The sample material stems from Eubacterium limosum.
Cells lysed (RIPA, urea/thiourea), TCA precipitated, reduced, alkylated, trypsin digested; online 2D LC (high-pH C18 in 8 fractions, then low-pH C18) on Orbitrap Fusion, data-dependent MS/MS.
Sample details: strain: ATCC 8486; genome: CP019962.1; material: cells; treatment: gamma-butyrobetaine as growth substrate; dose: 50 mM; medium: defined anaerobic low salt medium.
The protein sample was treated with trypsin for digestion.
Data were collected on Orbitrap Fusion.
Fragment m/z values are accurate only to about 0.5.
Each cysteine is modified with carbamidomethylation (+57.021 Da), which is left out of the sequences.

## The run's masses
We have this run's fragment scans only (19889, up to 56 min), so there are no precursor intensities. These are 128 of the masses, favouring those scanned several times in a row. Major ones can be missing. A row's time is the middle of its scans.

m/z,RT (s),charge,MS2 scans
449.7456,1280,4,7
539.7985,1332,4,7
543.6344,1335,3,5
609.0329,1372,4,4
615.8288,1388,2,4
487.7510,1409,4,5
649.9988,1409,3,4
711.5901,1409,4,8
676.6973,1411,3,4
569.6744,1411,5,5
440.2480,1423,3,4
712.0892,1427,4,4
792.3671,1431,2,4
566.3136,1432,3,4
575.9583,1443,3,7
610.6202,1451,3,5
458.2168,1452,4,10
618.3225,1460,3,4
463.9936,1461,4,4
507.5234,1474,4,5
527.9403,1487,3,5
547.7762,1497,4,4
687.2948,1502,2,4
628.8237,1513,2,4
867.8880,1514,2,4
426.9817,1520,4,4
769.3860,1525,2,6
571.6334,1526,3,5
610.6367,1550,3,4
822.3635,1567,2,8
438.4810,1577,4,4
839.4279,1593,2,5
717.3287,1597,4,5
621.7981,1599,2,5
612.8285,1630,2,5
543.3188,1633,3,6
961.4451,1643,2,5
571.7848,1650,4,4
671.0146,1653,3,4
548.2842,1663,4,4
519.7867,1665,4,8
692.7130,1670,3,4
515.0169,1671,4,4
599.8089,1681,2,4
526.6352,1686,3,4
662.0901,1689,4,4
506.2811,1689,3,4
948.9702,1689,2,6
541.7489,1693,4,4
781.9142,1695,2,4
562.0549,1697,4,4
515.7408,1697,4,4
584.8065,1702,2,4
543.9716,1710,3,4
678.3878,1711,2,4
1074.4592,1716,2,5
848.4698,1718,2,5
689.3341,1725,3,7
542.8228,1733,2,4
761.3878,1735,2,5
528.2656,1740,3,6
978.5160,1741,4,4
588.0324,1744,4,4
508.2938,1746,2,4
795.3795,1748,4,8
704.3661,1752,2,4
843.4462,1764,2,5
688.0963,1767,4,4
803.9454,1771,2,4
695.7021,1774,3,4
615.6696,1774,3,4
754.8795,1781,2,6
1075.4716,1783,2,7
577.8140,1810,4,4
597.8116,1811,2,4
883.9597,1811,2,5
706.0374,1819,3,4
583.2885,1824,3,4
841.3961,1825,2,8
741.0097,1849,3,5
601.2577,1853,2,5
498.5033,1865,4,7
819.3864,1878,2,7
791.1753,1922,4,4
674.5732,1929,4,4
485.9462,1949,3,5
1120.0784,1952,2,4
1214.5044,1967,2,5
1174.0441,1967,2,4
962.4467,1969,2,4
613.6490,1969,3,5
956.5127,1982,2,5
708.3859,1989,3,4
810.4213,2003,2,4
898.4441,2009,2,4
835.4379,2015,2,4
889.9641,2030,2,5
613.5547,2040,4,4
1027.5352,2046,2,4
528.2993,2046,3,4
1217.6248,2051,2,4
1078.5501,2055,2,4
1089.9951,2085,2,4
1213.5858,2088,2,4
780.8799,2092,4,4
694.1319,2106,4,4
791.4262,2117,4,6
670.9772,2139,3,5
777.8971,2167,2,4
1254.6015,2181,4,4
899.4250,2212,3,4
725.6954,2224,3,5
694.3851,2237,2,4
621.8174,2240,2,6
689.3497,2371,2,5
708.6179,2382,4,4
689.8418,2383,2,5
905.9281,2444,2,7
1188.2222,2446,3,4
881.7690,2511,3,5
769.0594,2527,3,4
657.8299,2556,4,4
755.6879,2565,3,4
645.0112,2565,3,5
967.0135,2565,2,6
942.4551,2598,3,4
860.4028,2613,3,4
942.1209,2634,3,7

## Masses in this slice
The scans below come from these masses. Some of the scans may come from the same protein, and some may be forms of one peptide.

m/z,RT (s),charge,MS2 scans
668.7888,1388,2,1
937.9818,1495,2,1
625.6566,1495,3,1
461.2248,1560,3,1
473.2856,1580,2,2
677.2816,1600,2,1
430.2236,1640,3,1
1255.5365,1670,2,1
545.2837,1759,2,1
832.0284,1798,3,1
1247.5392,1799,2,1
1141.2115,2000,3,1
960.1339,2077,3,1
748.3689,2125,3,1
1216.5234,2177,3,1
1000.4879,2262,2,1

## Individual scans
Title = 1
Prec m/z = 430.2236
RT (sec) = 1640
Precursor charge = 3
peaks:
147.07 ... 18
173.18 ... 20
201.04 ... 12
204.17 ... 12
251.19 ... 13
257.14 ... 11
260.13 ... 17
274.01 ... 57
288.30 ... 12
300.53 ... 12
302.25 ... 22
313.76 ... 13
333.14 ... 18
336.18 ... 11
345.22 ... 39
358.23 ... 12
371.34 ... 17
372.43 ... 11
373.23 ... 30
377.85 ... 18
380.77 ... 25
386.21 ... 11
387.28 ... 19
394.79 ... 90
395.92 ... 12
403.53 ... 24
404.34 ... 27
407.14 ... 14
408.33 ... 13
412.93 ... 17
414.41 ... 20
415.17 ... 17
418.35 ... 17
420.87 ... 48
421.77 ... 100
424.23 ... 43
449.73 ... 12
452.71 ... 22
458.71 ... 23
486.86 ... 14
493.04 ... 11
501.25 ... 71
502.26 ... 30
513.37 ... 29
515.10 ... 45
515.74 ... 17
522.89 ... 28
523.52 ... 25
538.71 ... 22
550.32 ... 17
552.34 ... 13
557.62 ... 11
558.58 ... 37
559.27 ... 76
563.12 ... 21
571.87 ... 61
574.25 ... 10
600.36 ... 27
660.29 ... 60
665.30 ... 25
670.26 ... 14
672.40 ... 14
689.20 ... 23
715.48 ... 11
Annotated peaks:
  147.07 y1 +K
  260.13 y2 +L
  373.23 y3 +L
  501.25 y4 +Q
  600.36 y5 +V
  715.48 y6 +D
  358.23 y6 2+
  574.25 b5
  689.20 b6 +D
  345.22 b6 2+
  394.79 b7 2+ +V
  458.71 b8 2+ +Q
  515.10 b9 2+ +L
  571.87 b10 2+ +L
  424.23 p-H2O 3+
  502.26 y4 M+1
Rank 1: SHDFSDVQLLK
Estimated probability: 99%
Next best: nothing close

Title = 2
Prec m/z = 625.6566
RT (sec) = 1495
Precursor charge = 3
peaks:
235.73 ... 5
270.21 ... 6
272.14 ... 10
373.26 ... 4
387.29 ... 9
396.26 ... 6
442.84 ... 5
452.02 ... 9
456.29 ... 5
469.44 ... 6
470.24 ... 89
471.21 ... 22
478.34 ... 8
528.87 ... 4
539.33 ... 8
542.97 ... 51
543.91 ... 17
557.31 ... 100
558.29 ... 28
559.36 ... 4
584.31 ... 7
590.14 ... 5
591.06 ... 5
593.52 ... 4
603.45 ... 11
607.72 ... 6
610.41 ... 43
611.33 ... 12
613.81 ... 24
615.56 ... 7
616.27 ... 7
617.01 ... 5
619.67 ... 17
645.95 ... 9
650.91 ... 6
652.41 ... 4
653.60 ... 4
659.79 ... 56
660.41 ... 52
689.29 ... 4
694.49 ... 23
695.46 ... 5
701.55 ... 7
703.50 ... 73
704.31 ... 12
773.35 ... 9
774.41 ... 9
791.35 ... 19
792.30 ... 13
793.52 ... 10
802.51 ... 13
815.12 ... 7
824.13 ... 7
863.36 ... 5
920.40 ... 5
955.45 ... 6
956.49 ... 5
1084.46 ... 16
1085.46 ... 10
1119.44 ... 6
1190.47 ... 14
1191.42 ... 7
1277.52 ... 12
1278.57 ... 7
Annotated peaks:
  272.14 y2 +PR
  373.26 y3 +T
  470.24 y4 +P
  235.73 y4 2+
  557.31 y5 +S
  791.35 y7 +YA
  396.26 y7 2+
  920.40 y8 +E
  774.41 y14 2+
  824.13 y15 2+ +V
  456.29 b4
  652.41 b6 +PV
  955.45 b9 +SSE
  478.34 b9 2+
  1084.46 b10 +E
  542.97 b10 2+
  659.79 b12 2+ +YA
  703.50 b13 2+ +S
  802.51 b15 2+ +PT
  539.33 y5-H2O
  773.35 y7-H2O
  1119.44 y10-NH3
  603.45 y11-H2O 2+
  650.91 b12-H2O 2+
  694.49 b13-H2O 2+
  619.67 p-H2O 3+
  471.21 y4 M+1
  558.29 y5 M+1
  956.49 b9 M+1
  1085.46 b10 M+1
Rank 1: IDVKPVSSEEYASPTPR
Estimated probability: 99%
Next best: nothing close

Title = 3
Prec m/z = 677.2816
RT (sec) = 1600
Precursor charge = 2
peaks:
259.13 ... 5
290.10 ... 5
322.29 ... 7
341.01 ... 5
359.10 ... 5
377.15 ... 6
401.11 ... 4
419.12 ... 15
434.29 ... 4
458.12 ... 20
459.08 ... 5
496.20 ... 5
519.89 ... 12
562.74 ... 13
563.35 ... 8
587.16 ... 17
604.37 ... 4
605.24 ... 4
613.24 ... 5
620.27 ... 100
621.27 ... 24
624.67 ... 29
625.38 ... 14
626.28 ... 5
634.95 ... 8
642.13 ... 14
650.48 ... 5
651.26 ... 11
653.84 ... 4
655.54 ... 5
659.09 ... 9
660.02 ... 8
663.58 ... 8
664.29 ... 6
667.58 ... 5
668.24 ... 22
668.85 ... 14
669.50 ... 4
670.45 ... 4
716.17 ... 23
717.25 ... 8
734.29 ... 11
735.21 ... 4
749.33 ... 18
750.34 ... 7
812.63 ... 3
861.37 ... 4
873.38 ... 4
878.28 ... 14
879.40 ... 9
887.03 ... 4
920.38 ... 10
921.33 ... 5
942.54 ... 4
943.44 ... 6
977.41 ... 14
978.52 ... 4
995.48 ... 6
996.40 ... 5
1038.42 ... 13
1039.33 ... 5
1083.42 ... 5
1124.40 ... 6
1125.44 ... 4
Annotated peaks:
  322.29 y2 +FR
  620.27 y5 +PSN
  749.33 y6 +E
  878.28 y7 +E
  1038.42 y8 +C
  519.89 y8 2+
  734.29 b5
  419.12 y3-NH3
  861.37 y7-NH3
  458.12 b3-H2O
  587.16 b4-H2O
  716.17 b5-H2O
  668.24 p-H2O 2+
  621.27 y5 M+1
  717.25 b5-H2O M+1
  735.21 b5 M+1
  750.34 y6 M+1
  879.40 y7 M+1
  1039.33 y8 M+1
Rank 1: EWCEEPSNFR
Estimated probability: 99%
Next best: nothing close

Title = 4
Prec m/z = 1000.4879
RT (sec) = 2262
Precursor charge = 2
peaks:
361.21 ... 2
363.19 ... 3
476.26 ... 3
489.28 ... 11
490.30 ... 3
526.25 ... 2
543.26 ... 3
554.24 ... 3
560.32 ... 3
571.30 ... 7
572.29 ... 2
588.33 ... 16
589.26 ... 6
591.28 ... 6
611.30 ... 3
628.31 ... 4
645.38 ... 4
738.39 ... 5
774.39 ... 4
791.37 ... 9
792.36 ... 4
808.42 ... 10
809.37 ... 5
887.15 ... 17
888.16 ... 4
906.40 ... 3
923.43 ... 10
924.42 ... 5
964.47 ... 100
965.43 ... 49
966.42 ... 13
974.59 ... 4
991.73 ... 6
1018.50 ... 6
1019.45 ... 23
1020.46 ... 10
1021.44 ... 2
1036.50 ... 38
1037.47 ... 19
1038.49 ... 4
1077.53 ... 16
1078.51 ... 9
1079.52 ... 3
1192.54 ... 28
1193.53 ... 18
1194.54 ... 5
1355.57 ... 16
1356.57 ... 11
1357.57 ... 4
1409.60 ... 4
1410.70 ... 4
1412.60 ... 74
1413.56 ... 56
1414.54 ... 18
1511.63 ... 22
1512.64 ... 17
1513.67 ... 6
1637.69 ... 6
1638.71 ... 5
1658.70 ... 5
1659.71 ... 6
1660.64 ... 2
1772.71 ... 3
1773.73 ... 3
Annotated peaks:
  363.19 y3 +TDK
  476.26 y4 +I
  591.28 y5 +D
  738.39 y6 +F
  964.47 y8 +PE
  1077.53 y9 +I
  1192.54 y10 +D
  1355.57 y11 +Y
  1412.60 y12 +G
  1511.63 y13 +V
  1658.70 y14 +F
  1772.71 y15 +N
  887.15 y15 2+
  489.28 b4
  588.33 b5 +V
  645.38 b6 +G
  808.42 b7 +Y
  923.43 b8 +D
  1036.50 b9 +I
  1409.60 b12 +PEF
  1637.69 b14 +DI
  571.30 b5-NH3
  628.31 b6-NH3
  791.37 b7-NH3
  906.40 b8-NH3
  1018.50 b9-H2O
  1019.45 b9-NH3
  560.32 a5
  490.30 b4 M+1
  572.29 b5-NH3 M+1
  589.26 b5 M+1
  792.36 b7-NH3 M+1
  809.37 b7 M+1
  924.42 b8 M+1
  965.43 y8 M+1
  1020.46 b9-NH3 M+1
  1037.47 b9 M+1
  1078.51 y9 M+1
  1193.53 y10 M+1
  1356.57 y11 M+1
  1410.70 b12 M+1
  1413.56 y12 M+1
  1512.64 y13 M+1
  1638.71 b14 M+1
  1659.71 y14 M+1
  1773.73 y15 M+1
Rank 1: NINFVGYDIPEFDITDK
Estimated probability: 99%
Next best: nothing close

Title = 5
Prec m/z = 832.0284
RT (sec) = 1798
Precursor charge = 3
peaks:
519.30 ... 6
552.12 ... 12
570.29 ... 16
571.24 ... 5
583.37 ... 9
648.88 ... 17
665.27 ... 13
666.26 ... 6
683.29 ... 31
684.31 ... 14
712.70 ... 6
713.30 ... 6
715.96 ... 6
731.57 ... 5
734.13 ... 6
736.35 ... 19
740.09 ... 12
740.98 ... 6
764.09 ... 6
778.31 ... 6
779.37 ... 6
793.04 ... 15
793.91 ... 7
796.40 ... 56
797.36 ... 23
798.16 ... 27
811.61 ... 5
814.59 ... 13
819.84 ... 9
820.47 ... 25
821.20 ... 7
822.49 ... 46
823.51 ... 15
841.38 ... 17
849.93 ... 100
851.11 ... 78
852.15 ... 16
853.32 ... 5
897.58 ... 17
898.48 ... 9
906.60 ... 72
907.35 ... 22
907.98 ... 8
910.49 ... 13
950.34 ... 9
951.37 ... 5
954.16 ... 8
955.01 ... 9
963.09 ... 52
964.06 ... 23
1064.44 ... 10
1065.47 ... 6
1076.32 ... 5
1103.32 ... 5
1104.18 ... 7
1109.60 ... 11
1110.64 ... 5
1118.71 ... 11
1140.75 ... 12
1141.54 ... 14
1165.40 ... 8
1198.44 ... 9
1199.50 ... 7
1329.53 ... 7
Annotated peaks:
  519.30 y4
  736.35 y6 +GC
  950.34 y8 +VD
  1064.44 y9 +N
  1165.40 y10 +T
  583.37 y10 2+
  648.88 y11 2+ +M
  793.04 y14 2+ +CGA
  849.93 y15 2+ +N
  906.60 y16 2+ +I
  963.09 y17 2+ +I
  1118.71 y20 2+ +PDV
  570.29 b5
  683.29 b6 +I
  796.40 b7 +I
  910.49 b8 +N
  1198.44 b11 +CGA
  1329.53 b12 +M
  715.96 b13 2+ +T
  822.49 b15 2+ +NV
  897.58 y16-H2O 2+
  778.31 b7-H2O
  665.27 b12 2+ or b6-H2O
  1109.60 y20-H2O 2+ or b10-H2O
  571.24 b5 M+1
  797.36 b7 M+1
  951.37 y8 M+1
  1065.47 y9 M+1
  1199.50 b11 M+1
Rank 1: EEPDVIINCGAMTNVDGCETNR
Estimated probability: 99%
Next best: nothing close

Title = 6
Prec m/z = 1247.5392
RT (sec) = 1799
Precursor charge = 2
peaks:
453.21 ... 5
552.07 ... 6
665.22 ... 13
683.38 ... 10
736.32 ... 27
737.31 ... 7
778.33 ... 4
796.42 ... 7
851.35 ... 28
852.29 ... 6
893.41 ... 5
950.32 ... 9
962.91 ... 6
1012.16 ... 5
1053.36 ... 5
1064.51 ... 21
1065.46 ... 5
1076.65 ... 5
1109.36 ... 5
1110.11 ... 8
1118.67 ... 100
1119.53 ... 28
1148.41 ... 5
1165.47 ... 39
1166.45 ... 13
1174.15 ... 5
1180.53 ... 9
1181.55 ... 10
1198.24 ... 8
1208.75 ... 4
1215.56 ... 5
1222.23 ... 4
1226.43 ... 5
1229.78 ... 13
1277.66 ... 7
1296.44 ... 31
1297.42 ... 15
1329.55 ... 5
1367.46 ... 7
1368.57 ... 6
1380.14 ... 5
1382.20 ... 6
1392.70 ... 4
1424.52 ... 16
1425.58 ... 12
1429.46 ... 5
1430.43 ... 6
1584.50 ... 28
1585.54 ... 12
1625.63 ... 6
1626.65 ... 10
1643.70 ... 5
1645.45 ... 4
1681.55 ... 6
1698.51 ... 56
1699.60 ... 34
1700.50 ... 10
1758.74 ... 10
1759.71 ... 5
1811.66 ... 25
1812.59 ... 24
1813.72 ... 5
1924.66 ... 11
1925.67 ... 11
Same neutral mass as scan 5, in a different charge state and at about the same time. The peaks in common include that scan's b7, b12, y6, y8, y9, y10, y17 2+ and y20 2+.
Annotated peaks:
  736.32 y6
  851.35 y7 +D
  950.32 y8 +V
  1064.51 y9 +N
  1165.47 y10 +T
  1296.44 y11 +M
  1367.46 y12 +A
  1424.52 y13 +G
  1584.50 y14 +C
  1698.51 y15 +N
  1811.66 y16 +I
  1924.66 y17 +I
  962.91 y17 2+
  1118.67 y20 2+ +PDV
  683.38 b6
  796.42 b7 +I
  1329.55 b12
  1430.43 b13 +T
  1643.70 b15 +NV
  1758.74 b16 +D
  1148.41 y10-NH3
  1681.55 y15-NH3
  1174.15 y21-H2O 2+
  453.21 b4-H2O
  552.07 b5-H2O
  665.22 b6-H2O
  778.33 b7-H2O
  893.41 b8-NH3
  1053.36 b9-NH3
  1109.36 b10-H2O
  1180.53 b11-H2O
  1181.55 b11-NH3
  1625.63 b15-H2O
  1626.65 b15-NH3
  737.31 y6 M+1
  852.29 y7 M+1
  1065.46 y9 M+1
  1166.45 y10 M+1
  1297.42 y11 M+1
  1368.57 y12 M+1
  1425.58 y13 M+1
  1585.54 y14 M+1
  1699.60 y15 M+1
  1759.71 b16 M+1
  1812.59 y16 M+1
  1925.67 y17 M+1
Rank 1: EEPDVIINCGAMTNVDGCETNR
Estimated probability: 99%
Next best: nothing close

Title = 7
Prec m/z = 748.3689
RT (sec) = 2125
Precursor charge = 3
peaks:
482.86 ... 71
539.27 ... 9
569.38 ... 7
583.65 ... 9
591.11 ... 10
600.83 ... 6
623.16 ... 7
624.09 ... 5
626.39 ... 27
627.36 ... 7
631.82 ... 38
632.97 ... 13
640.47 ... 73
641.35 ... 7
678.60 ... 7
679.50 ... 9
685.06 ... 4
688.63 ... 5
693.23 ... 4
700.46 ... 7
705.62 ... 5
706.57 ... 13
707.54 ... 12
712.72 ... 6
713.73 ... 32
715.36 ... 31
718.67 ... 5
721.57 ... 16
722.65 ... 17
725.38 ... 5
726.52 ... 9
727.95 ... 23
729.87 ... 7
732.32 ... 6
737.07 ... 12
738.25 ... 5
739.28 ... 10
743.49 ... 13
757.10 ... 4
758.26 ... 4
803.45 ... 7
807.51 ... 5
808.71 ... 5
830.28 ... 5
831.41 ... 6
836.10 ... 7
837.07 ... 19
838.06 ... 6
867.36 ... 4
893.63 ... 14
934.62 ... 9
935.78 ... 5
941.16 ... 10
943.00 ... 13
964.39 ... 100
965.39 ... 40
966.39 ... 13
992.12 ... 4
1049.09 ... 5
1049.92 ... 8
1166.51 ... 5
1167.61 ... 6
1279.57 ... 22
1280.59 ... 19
Compared with scan 4, this peptide measures about 243.12 Da heavier. Shared peaks include that scan's y5 and y8. Shifted by that mass: that scan's b4 to 732.32 (b6 here), b5 to 831.41 (b7 here), b8 to 1166.51 (b10 here), b9 to 1279.57 (b11 here).
Annotated peaks:
  591.11 y5
  867.36 y7 +EF
  964.39 y8 +P
  482.86 y8 2+
  539.27 y9 2+ +I
  732.32 b6
  831.41 b7 +V
  1166.51 b10 +GYD
  583.65 b10 2+
  1279.57 b11 +I
  640.47 b11 2+
  941.16 b16 2+
  1049.09 b18 2+ +TD
  934.62 y16-H2O 2+
  715.36 b6-NH3
  965.39 y8 M+1
  1280.59 b11 M+1
Rank 1: DKNINFVGYDIPEFDITDK
Estimated probability: 99%
Next best: nothing close

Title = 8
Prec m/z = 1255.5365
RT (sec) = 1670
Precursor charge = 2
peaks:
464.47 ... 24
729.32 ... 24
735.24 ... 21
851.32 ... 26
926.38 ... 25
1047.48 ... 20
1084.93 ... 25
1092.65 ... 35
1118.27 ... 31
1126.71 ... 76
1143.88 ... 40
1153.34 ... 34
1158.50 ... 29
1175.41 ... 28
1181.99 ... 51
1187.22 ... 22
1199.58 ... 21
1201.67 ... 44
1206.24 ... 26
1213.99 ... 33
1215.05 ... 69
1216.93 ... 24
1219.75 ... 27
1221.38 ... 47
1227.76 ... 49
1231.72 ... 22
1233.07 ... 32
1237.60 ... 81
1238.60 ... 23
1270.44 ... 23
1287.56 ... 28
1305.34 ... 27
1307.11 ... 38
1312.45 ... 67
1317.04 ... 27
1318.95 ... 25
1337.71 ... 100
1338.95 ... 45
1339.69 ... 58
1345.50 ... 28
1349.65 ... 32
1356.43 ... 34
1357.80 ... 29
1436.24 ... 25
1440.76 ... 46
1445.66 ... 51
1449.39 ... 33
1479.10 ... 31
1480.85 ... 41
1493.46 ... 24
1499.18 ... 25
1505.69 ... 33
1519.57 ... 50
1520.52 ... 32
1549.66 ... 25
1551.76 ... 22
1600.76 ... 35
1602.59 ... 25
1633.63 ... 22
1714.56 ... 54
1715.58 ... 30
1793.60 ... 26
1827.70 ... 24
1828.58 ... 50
Relative to scan 6, this peptide measures about 15.99 Da heavier. Shared peaks include that scan's y7. Shifted by that mass: scan 6's b12 to 1345.50, y11 to 1312.45, y13 to 1440.76, y14 to 1600.76, y15 to 1714.56.
Annotated peaks:
  851.32 y7
  1312.45 y11
  1440.76 y13 +GA
  1600.76 y14 +C
  1714.56 y15 +N
  1827.70 y16 +I
  1126.71 y20 2+
  1345.50 b12
  1047.48 y9-NH3
  1715.58 y15 M+1
Rank 1: EEPDVIINCGAM[Oxidation]TNVDGCETNR
Estimated probability: 90%
Next best: nothing close

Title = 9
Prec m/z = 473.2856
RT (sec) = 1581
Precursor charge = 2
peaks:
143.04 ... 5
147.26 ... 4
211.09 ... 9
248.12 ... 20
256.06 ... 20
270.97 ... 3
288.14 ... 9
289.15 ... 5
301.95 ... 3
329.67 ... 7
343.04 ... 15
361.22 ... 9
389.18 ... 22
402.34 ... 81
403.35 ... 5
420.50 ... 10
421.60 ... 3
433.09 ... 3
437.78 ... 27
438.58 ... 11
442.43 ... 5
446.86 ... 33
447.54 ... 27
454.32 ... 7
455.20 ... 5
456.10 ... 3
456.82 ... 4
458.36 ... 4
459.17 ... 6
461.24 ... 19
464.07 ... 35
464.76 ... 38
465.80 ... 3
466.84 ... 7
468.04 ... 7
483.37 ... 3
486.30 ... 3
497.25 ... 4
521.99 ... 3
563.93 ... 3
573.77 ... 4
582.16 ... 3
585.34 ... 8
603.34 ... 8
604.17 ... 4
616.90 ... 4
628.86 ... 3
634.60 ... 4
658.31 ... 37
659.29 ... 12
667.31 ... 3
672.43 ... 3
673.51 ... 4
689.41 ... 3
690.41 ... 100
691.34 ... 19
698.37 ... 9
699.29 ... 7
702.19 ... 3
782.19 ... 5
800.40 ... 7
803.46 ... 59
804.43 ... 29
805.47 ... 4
Annotated peaks:
  248.12 y2 +TK
  361.22 y3 +I
  603.34 y5 +EI
  690.41 y6 +S
  803.46 y7 +I
  402.34 y7 2+
  437.78 y8 2+ +A
  143.04 b2 +AA
  256.06 b3 +I
  343.04 b4 +S
  698.37 b7 +EII
  672.43 y6-H2O
  464.07 p-H2O 2+
  604.17 y5 M+1
  691.34 y6 M+1
  804.43 y7 M+1
Rank 1: AAISEIITK
Estimated probability: 99%
Next best: nothing close

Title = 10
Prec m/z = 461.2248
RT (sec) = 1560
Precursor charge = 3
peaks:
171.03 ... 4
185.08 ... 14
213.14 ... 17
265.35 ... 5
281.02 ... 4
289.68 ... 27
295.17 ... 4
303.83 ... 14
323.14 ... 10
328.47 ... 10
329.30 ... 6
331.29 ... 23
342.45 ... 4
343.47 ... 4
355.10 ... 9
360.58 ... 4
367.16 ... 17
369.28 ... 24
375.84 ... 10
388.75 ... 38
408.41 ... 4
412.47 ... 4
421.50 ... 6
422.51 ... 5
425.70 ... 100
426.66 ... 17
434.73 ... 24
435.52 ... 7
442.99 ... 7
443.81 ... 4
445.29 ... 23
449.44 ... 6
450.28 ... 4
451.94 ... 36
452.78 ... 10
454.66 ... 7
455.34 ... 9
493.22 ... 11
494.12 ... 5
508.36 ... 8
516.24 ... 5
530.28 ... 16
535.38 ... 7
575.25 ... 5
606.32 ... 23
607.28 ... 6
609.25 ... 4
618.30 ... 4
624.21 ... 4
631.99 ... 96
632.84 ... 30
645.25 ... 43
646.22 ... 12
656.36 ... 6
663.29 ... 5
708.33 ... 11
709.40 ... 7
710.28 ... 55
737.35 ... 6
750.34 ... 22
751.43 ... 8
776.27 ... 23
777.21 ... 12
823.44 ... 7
Annotated peaks:
  367.16 y3 +GYK
  645.25 y5 +DY
  776.27 y6 +M
  388.75 y6 2+
  445.29 y7 2+ +L
  323.14 b3 +ANH
  493.22 b5 +VA
  606.32 b6 +L
  303.83 b6 2+
  737.35 b7 +M
  369.28 b7 2+
  508.36 b9 2+ +DY
  618.30 b11 2+ +GY
  530.28 y4 or y9 2+
  455.34 p-H2O 3+
  494.12 b5 M+1
  607.28 b6 M+1
  646.22 y5 M+1
  777.21 y6 M+1
Rank 1: ANHVALMDYGYK
Estimated probability: 99%
Next best: nothing close

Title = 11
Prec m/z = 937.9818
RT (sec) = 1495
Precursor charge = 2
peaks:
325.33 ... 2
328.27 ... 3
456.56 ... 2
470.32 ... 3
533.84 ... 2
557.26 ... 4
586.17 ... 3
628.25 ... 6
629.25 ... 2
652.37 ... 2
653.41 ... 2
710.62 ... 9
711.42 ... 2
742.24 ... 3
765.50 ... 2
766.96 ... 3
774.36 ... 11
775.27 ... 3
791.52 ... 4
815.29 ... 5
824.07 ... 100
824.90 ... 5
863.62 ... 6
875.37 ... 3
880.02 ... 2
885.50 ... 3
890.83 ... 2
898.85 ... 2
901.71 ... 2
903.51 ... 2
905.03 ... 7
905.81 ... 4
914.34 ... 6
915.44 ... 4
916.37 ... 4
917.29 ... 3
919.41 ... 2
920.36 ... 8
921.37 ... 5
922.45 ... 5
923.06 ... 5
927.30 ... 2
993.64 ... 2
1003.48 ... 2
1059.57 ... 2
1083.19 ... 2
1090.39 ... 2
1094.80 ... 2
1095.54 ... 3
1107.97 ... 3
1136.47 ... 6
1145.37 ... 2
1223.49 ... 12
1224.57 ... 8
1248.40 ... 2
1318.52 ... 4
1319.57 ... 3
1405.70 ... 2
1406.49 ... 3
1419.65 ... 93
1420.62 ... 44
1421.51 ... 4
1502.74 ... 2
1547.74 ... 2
The same neutral mass as scan 2, at another charge and at about the same time. Recurring here: that scan's b6, y4, y5, y8 and y15 2+.
Annotated peaks:
  470.32 y4
  557.26 y5 +S
  628.25 y6 +A
  920.36 y8 +EY
  1136.47 y10 +SE
  1223.49 y11 +S
  1419.65 y13 +PV
  710.62 y13 2+
  1547.74 y14 +K
  824.07 y15 2+ +V
  328.27 b3 +IDV
  652.37 b6 +KPV
  1318.52 b12
  1405.70 b13 +S
  1502.74 b14 +P
  774.36 y7-NH3 or y14 2+
  629.25 y6 M+1
  921.37 y8 M+1
  1224.57 y11 M+1
  1319.57 b12 M+1
  1420.62 y13 M+1
Rank 1: IDVKPVSSEEYASPTPR
Estimated probability: 99%
Next best: nothing close

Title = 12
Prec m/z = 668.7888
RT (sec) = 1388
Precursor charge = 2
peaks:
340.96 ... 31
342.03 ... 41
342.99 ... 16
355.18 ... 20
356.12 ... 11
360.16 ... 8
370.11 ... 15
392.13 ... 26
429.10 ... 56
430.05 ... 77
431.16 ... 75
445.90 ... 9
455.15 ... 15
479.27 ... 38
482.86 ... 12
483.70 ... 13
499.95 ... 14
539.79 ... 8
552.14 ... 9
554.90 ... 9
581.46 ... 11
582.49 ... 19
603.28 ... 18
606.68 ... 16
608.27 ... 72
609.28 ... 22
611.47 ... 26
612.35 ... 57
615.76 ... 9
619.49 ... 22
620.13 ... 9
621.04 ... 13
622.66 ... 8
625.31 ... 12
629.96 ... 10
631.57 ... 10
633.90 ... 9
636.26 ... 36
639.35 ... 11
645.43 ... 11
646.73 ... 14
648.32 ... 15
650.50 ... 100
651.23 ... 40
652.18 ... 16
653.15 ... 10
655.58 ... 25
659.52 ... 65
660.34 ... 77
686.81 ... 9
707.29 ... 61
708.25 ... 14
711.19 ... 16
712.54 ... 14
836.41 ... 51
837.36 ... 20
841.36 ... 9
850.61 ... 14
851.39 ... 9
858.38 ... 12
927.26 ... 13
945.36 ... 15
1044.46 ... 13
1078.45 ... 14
Annotated peaks:
  392.13 y3 +GCR
  479.27 y4 +S
  608.27 y5 +E
  707.29 y6 +V
  836.41 y7 +E
  1078.45 y9 +EI
  539.79 y9 2+
  858.38 b7
  945.36 b8 +S
  370.11 b3-H2O
  360.16 a3
  659.52 p-H2O 2+
  609.28 y5 M+1
  708.25 y6 M+1
  837.36 y7 M+1
Rank 1: EEEIEVESGCR
Estimated probability: 99%
Next best: nothing close

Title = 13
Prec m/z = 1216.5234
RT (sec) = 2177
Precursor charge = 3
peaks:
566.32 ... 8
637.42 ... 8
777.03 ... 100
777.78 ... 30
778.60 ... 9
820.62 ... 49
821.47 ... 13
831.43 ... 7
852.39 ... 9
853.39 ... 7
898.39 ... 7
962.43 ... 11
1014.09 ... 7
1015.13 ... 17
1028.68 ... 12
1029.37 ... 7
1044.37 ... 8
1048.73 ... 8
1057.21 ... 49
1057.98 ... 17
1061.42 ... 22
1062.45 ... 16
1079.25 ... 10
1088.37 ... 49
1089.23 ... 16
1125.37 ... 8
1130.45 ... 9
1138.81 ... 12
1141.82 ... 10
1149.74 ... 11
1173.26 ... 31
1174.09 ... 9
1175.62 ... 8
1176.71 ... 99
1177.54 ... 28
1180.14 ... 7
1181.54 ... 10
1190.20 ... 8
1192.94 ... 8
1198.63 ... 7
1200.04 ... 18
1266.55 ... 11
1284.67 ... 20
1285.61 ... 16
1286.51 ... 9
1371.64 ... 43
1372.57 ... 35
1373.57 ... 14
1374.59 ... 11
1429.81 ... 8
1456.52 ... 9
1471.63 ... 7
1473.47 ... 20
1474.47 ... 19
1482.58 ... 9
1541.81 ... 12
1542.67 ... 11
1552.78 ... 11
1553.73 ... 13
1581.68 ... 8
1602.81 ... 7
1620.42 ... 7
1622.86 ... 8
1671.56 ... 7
Annotated peaks:
  566.32 y4
  637.42 y5 +A
  898.39 y7 +FN
  1552.78 y13
  777.03 y13 2+
  820.62 y14 2+ +S
  1088.37 y18 2+
  1173.26 y20 2+ +GI
  1266.55 y22 2+ +DA
  1482.58 y26 2+
  1048.73 b19 2+
  1125.37 b21 2+ +PG
  1190.20 b22 2+ +E
  1541.81 b28 2+
  1429.81 y25-H2O 2+
  1456.52 b14-NH3
  1602.81 b15-H2O
Rank 1: QAQDQNSETDDAGIFDCLSPGEQDQFNAYLDR
Estimated probability: 90%
Next best: nothing close

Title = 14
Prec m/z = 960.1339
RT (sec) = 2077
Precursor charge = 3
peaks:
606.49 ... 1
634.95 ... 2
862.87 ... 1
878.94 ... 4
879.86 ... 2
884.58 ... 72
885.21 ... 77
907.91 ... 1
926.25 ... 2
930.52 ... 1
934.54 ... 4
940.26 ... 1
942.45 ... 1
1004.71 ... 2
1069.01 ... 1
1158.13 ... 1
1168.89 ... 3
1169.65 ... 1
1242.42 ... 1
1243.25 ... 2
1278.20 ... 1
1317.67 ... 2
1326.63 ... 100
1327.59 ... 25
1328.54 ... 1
Annotated peaks:
  885.21 y7
  634.95 y11 2+
  1168.89 y21 2+
  1326.63 y24 2+ +PAF
  884.58 y24 3+
Rank 1: NIPAFTVQFHPEASAGPNDTGYLFER
Estimated probability: 90%
Next best: nothing close

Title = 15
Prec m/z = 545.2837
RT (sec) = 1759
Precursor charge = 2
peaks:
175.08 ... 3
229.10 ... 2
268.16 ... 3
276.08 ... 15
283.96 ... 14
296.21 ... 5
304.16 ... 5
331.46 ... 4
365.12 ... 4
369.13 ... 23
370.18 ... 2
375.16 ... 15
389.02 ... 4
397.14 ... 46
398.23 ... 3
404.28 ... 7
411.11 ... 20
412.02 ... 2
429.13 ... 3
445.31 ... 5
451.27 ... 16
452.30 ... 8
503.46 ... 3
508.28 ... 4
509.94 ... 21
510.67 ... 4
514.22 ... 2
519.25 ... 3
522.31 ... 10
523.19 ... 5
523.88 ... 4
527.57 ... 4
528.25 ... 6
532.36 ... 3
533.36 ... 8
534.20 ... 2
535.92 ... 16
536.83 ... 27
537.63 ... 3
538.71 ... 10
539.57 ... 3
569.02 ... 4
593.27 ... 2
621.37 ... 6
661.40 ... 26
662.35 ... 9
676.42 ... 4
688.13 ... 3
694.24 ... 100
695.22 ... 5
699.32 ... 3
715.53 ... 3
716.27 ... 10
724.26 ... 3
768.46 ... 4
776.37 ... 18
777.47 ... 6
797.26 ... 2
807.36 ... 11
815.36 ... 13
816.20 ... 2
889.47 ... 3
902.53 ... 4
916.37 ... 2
Annotated peaks:
  175.08 y1 +R
  304.16 y2 +E
  451.27 y3 +F
  661.40 y5 +PI
  776.37 y6 +D
  889.47 y7 +I
  429.13 b4
  296.21 b3-H2O
  411.11 b4-H2O
  508.28 b5-H2O
  621.37 b6-H2O
  768.46 b7-H2O
  412.02 b4-H2O M+1
  662.35 y5 M+1
  777.47 y6 M+1
Rank 1: EAIDPIFER
Estimated probability: 99%
Next best: nothing close

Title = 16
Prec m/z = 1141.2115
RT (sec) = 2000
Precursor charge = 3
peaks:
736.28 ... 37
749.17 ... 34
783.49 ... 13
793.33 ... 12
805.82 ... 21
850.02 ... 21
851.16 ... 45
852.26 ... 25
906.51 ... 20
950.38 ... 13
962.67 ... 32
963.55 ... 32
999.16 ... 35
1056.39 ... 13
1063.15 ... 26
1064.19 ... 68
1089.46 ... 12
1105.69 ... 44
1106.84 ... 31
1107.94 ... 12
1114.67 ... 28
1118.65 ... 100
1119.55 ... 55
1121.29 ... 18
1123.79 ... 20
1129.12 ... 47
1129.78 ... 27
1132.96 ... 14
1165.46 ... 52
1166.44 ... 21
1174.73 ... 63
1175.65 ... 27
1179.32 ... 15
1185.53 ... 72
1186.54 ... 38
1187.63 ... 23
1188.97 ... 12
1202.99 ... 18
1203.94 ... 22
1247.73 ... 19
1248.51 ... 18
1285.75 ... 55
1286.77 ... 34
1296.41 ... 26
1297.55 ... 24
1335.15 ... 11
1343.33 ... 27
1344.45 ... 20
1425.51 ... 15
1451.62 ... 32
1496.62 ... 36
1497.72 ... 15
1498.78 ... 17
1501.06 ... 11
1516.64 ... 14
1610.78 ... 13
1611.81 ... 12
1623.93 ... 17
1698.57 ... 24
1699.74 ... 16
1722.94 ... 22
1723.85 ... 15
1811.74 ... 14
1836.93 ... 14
Annotated peaks:
  736.28 y6
  851.16 y7 +D
  950.38 y8 +V
  1064.19 y9 +N
  1165.46 y10 +T
  1296.41 y11 +M
  1698.57 y15
  850.02 y15 2+
  1811.74 y16 +I
  906.51 y16 2+
  962.67 y17 2+ +I
  1118.65 y20 2+ +PDV
  1247.73 y22 2+ +EE
  1056.39 b10
  1185.53 b11 +E
  1496.62 b14 +PDV
  749.17 b14 2+
  805.82 b15 2+ +I
  1722.94 b16 +I
  1836.93 b17 +N
  999.16 b18 2+ +C
  1063.15 b20 2+ +GA
  1179.32 b22 2+ +MT
  1285.75 b24 2+ +NV
  1343.33 b25 2+ +D
  1451.62 b27 2+ +GC
  1516.64 b28 2+ +E
  1623.93 b30 2+ +TN
  852.26 y7 M+1
  1166.44 y10 M+1
  1186.54 b11 M+1
  1297.55 y11 M+1
  1497.72 b14 M+1
  1699.74 y15 M+1
  1723.85 b16 M+1
Rank 1: AAISEIITKEEPDVIINCGAMTNVDGCETNR with an M+1 precursor
Estimated probability: 99%
Next best: nothing close

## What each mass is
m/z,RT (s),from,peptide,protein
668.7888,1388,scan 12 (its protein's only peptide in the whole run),EEEIEVESGCR,GNAT family N-acetyltransferase (A0AAC9W213) (rests on one peptide)
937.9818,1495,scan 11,IDVKPVSSEEYASPTPR,dTDP-4-dehydrorhamnose reductase (A0AAC9QTI0)
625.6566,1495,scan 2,IDVKPVSSEEYASPTPR,dTDP-4-dehydrorhamnose reductase (A0AAC9QTI0)
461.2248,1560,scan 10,ANHVALMDYGYK,carA
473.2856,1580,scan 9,AAISEIITK,dTDP-4-dehydrorhamnose reductase (A0AAC9QTI0)
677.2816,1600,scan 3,EWCEEPSNFR,carA
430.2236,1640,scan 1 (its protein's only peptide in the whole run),SHDFSDVQLLK,TetR/AcrR family transcriptional regulator (A0ABT5URH2) (rests on one peptide)
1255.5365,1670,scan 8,EEPDVIINCGAM[Oxidation]TNVDGCETNR,dTDP-4-dehydrorhamnose reductase (A0AAC9QTI0)
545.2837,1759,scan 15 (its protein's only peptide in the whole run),EAIDPIFER,murI (rests on one peptide)
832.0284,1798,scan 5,EEPDVIINCGAMTNVDGCETNR,dTDP-4-dehydrorhamnose reductase (A0AAC9QTI0)
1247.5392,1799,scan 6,EEPDVIINCGAMTNVDGCETNR,dTDP-4-dehydrorhamnose reductase (A0AAC9QTI0)
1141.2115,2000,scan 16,AAISEIITKEEPDVIINCGAMTNVDGCETNR with an M+1 precursor,dTDP-4-dehydrorhamnose reductase (A0AAC9QTI0)
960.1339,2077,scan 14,NIPAFTVQFHPEASAGPNDTGYLFER,carA
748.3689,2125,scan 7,DKNINFVGYDIPEFDITDK,dTDP-4-dehydrorhamnose reductase (A0AAC9QTI0)
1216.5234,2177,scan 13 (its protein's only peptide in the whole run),QAQDQNSETDDAGIFDCLSPGEQDQFNAYLDR,Transcriptional regulator (A0AAC9QW40) (rests on one peptide)
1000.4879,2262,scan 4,NINFVGYDIPEFDITDK,dTDP-4-dehydrorhamnose reductase (A0AAC9QTI0)

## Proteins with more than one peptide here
- Scans 2, 4, 5, 6, 7, 8, 9, 11 and 16: 6 peptides of dTDP-4-dehydrorhamnose reductase (B2M23_07215, A0AAC9QTI0). These scans cover residues 22-71 and 235-251 of its 287 residues.
- Scans 3, 10 and 14: 3 peptides of Carbamoyl phosphate synthase small chain (carA, A0AAC9QTG3). These scans cover residues 89-98, 180-191 and 332-357 of its 370 residues.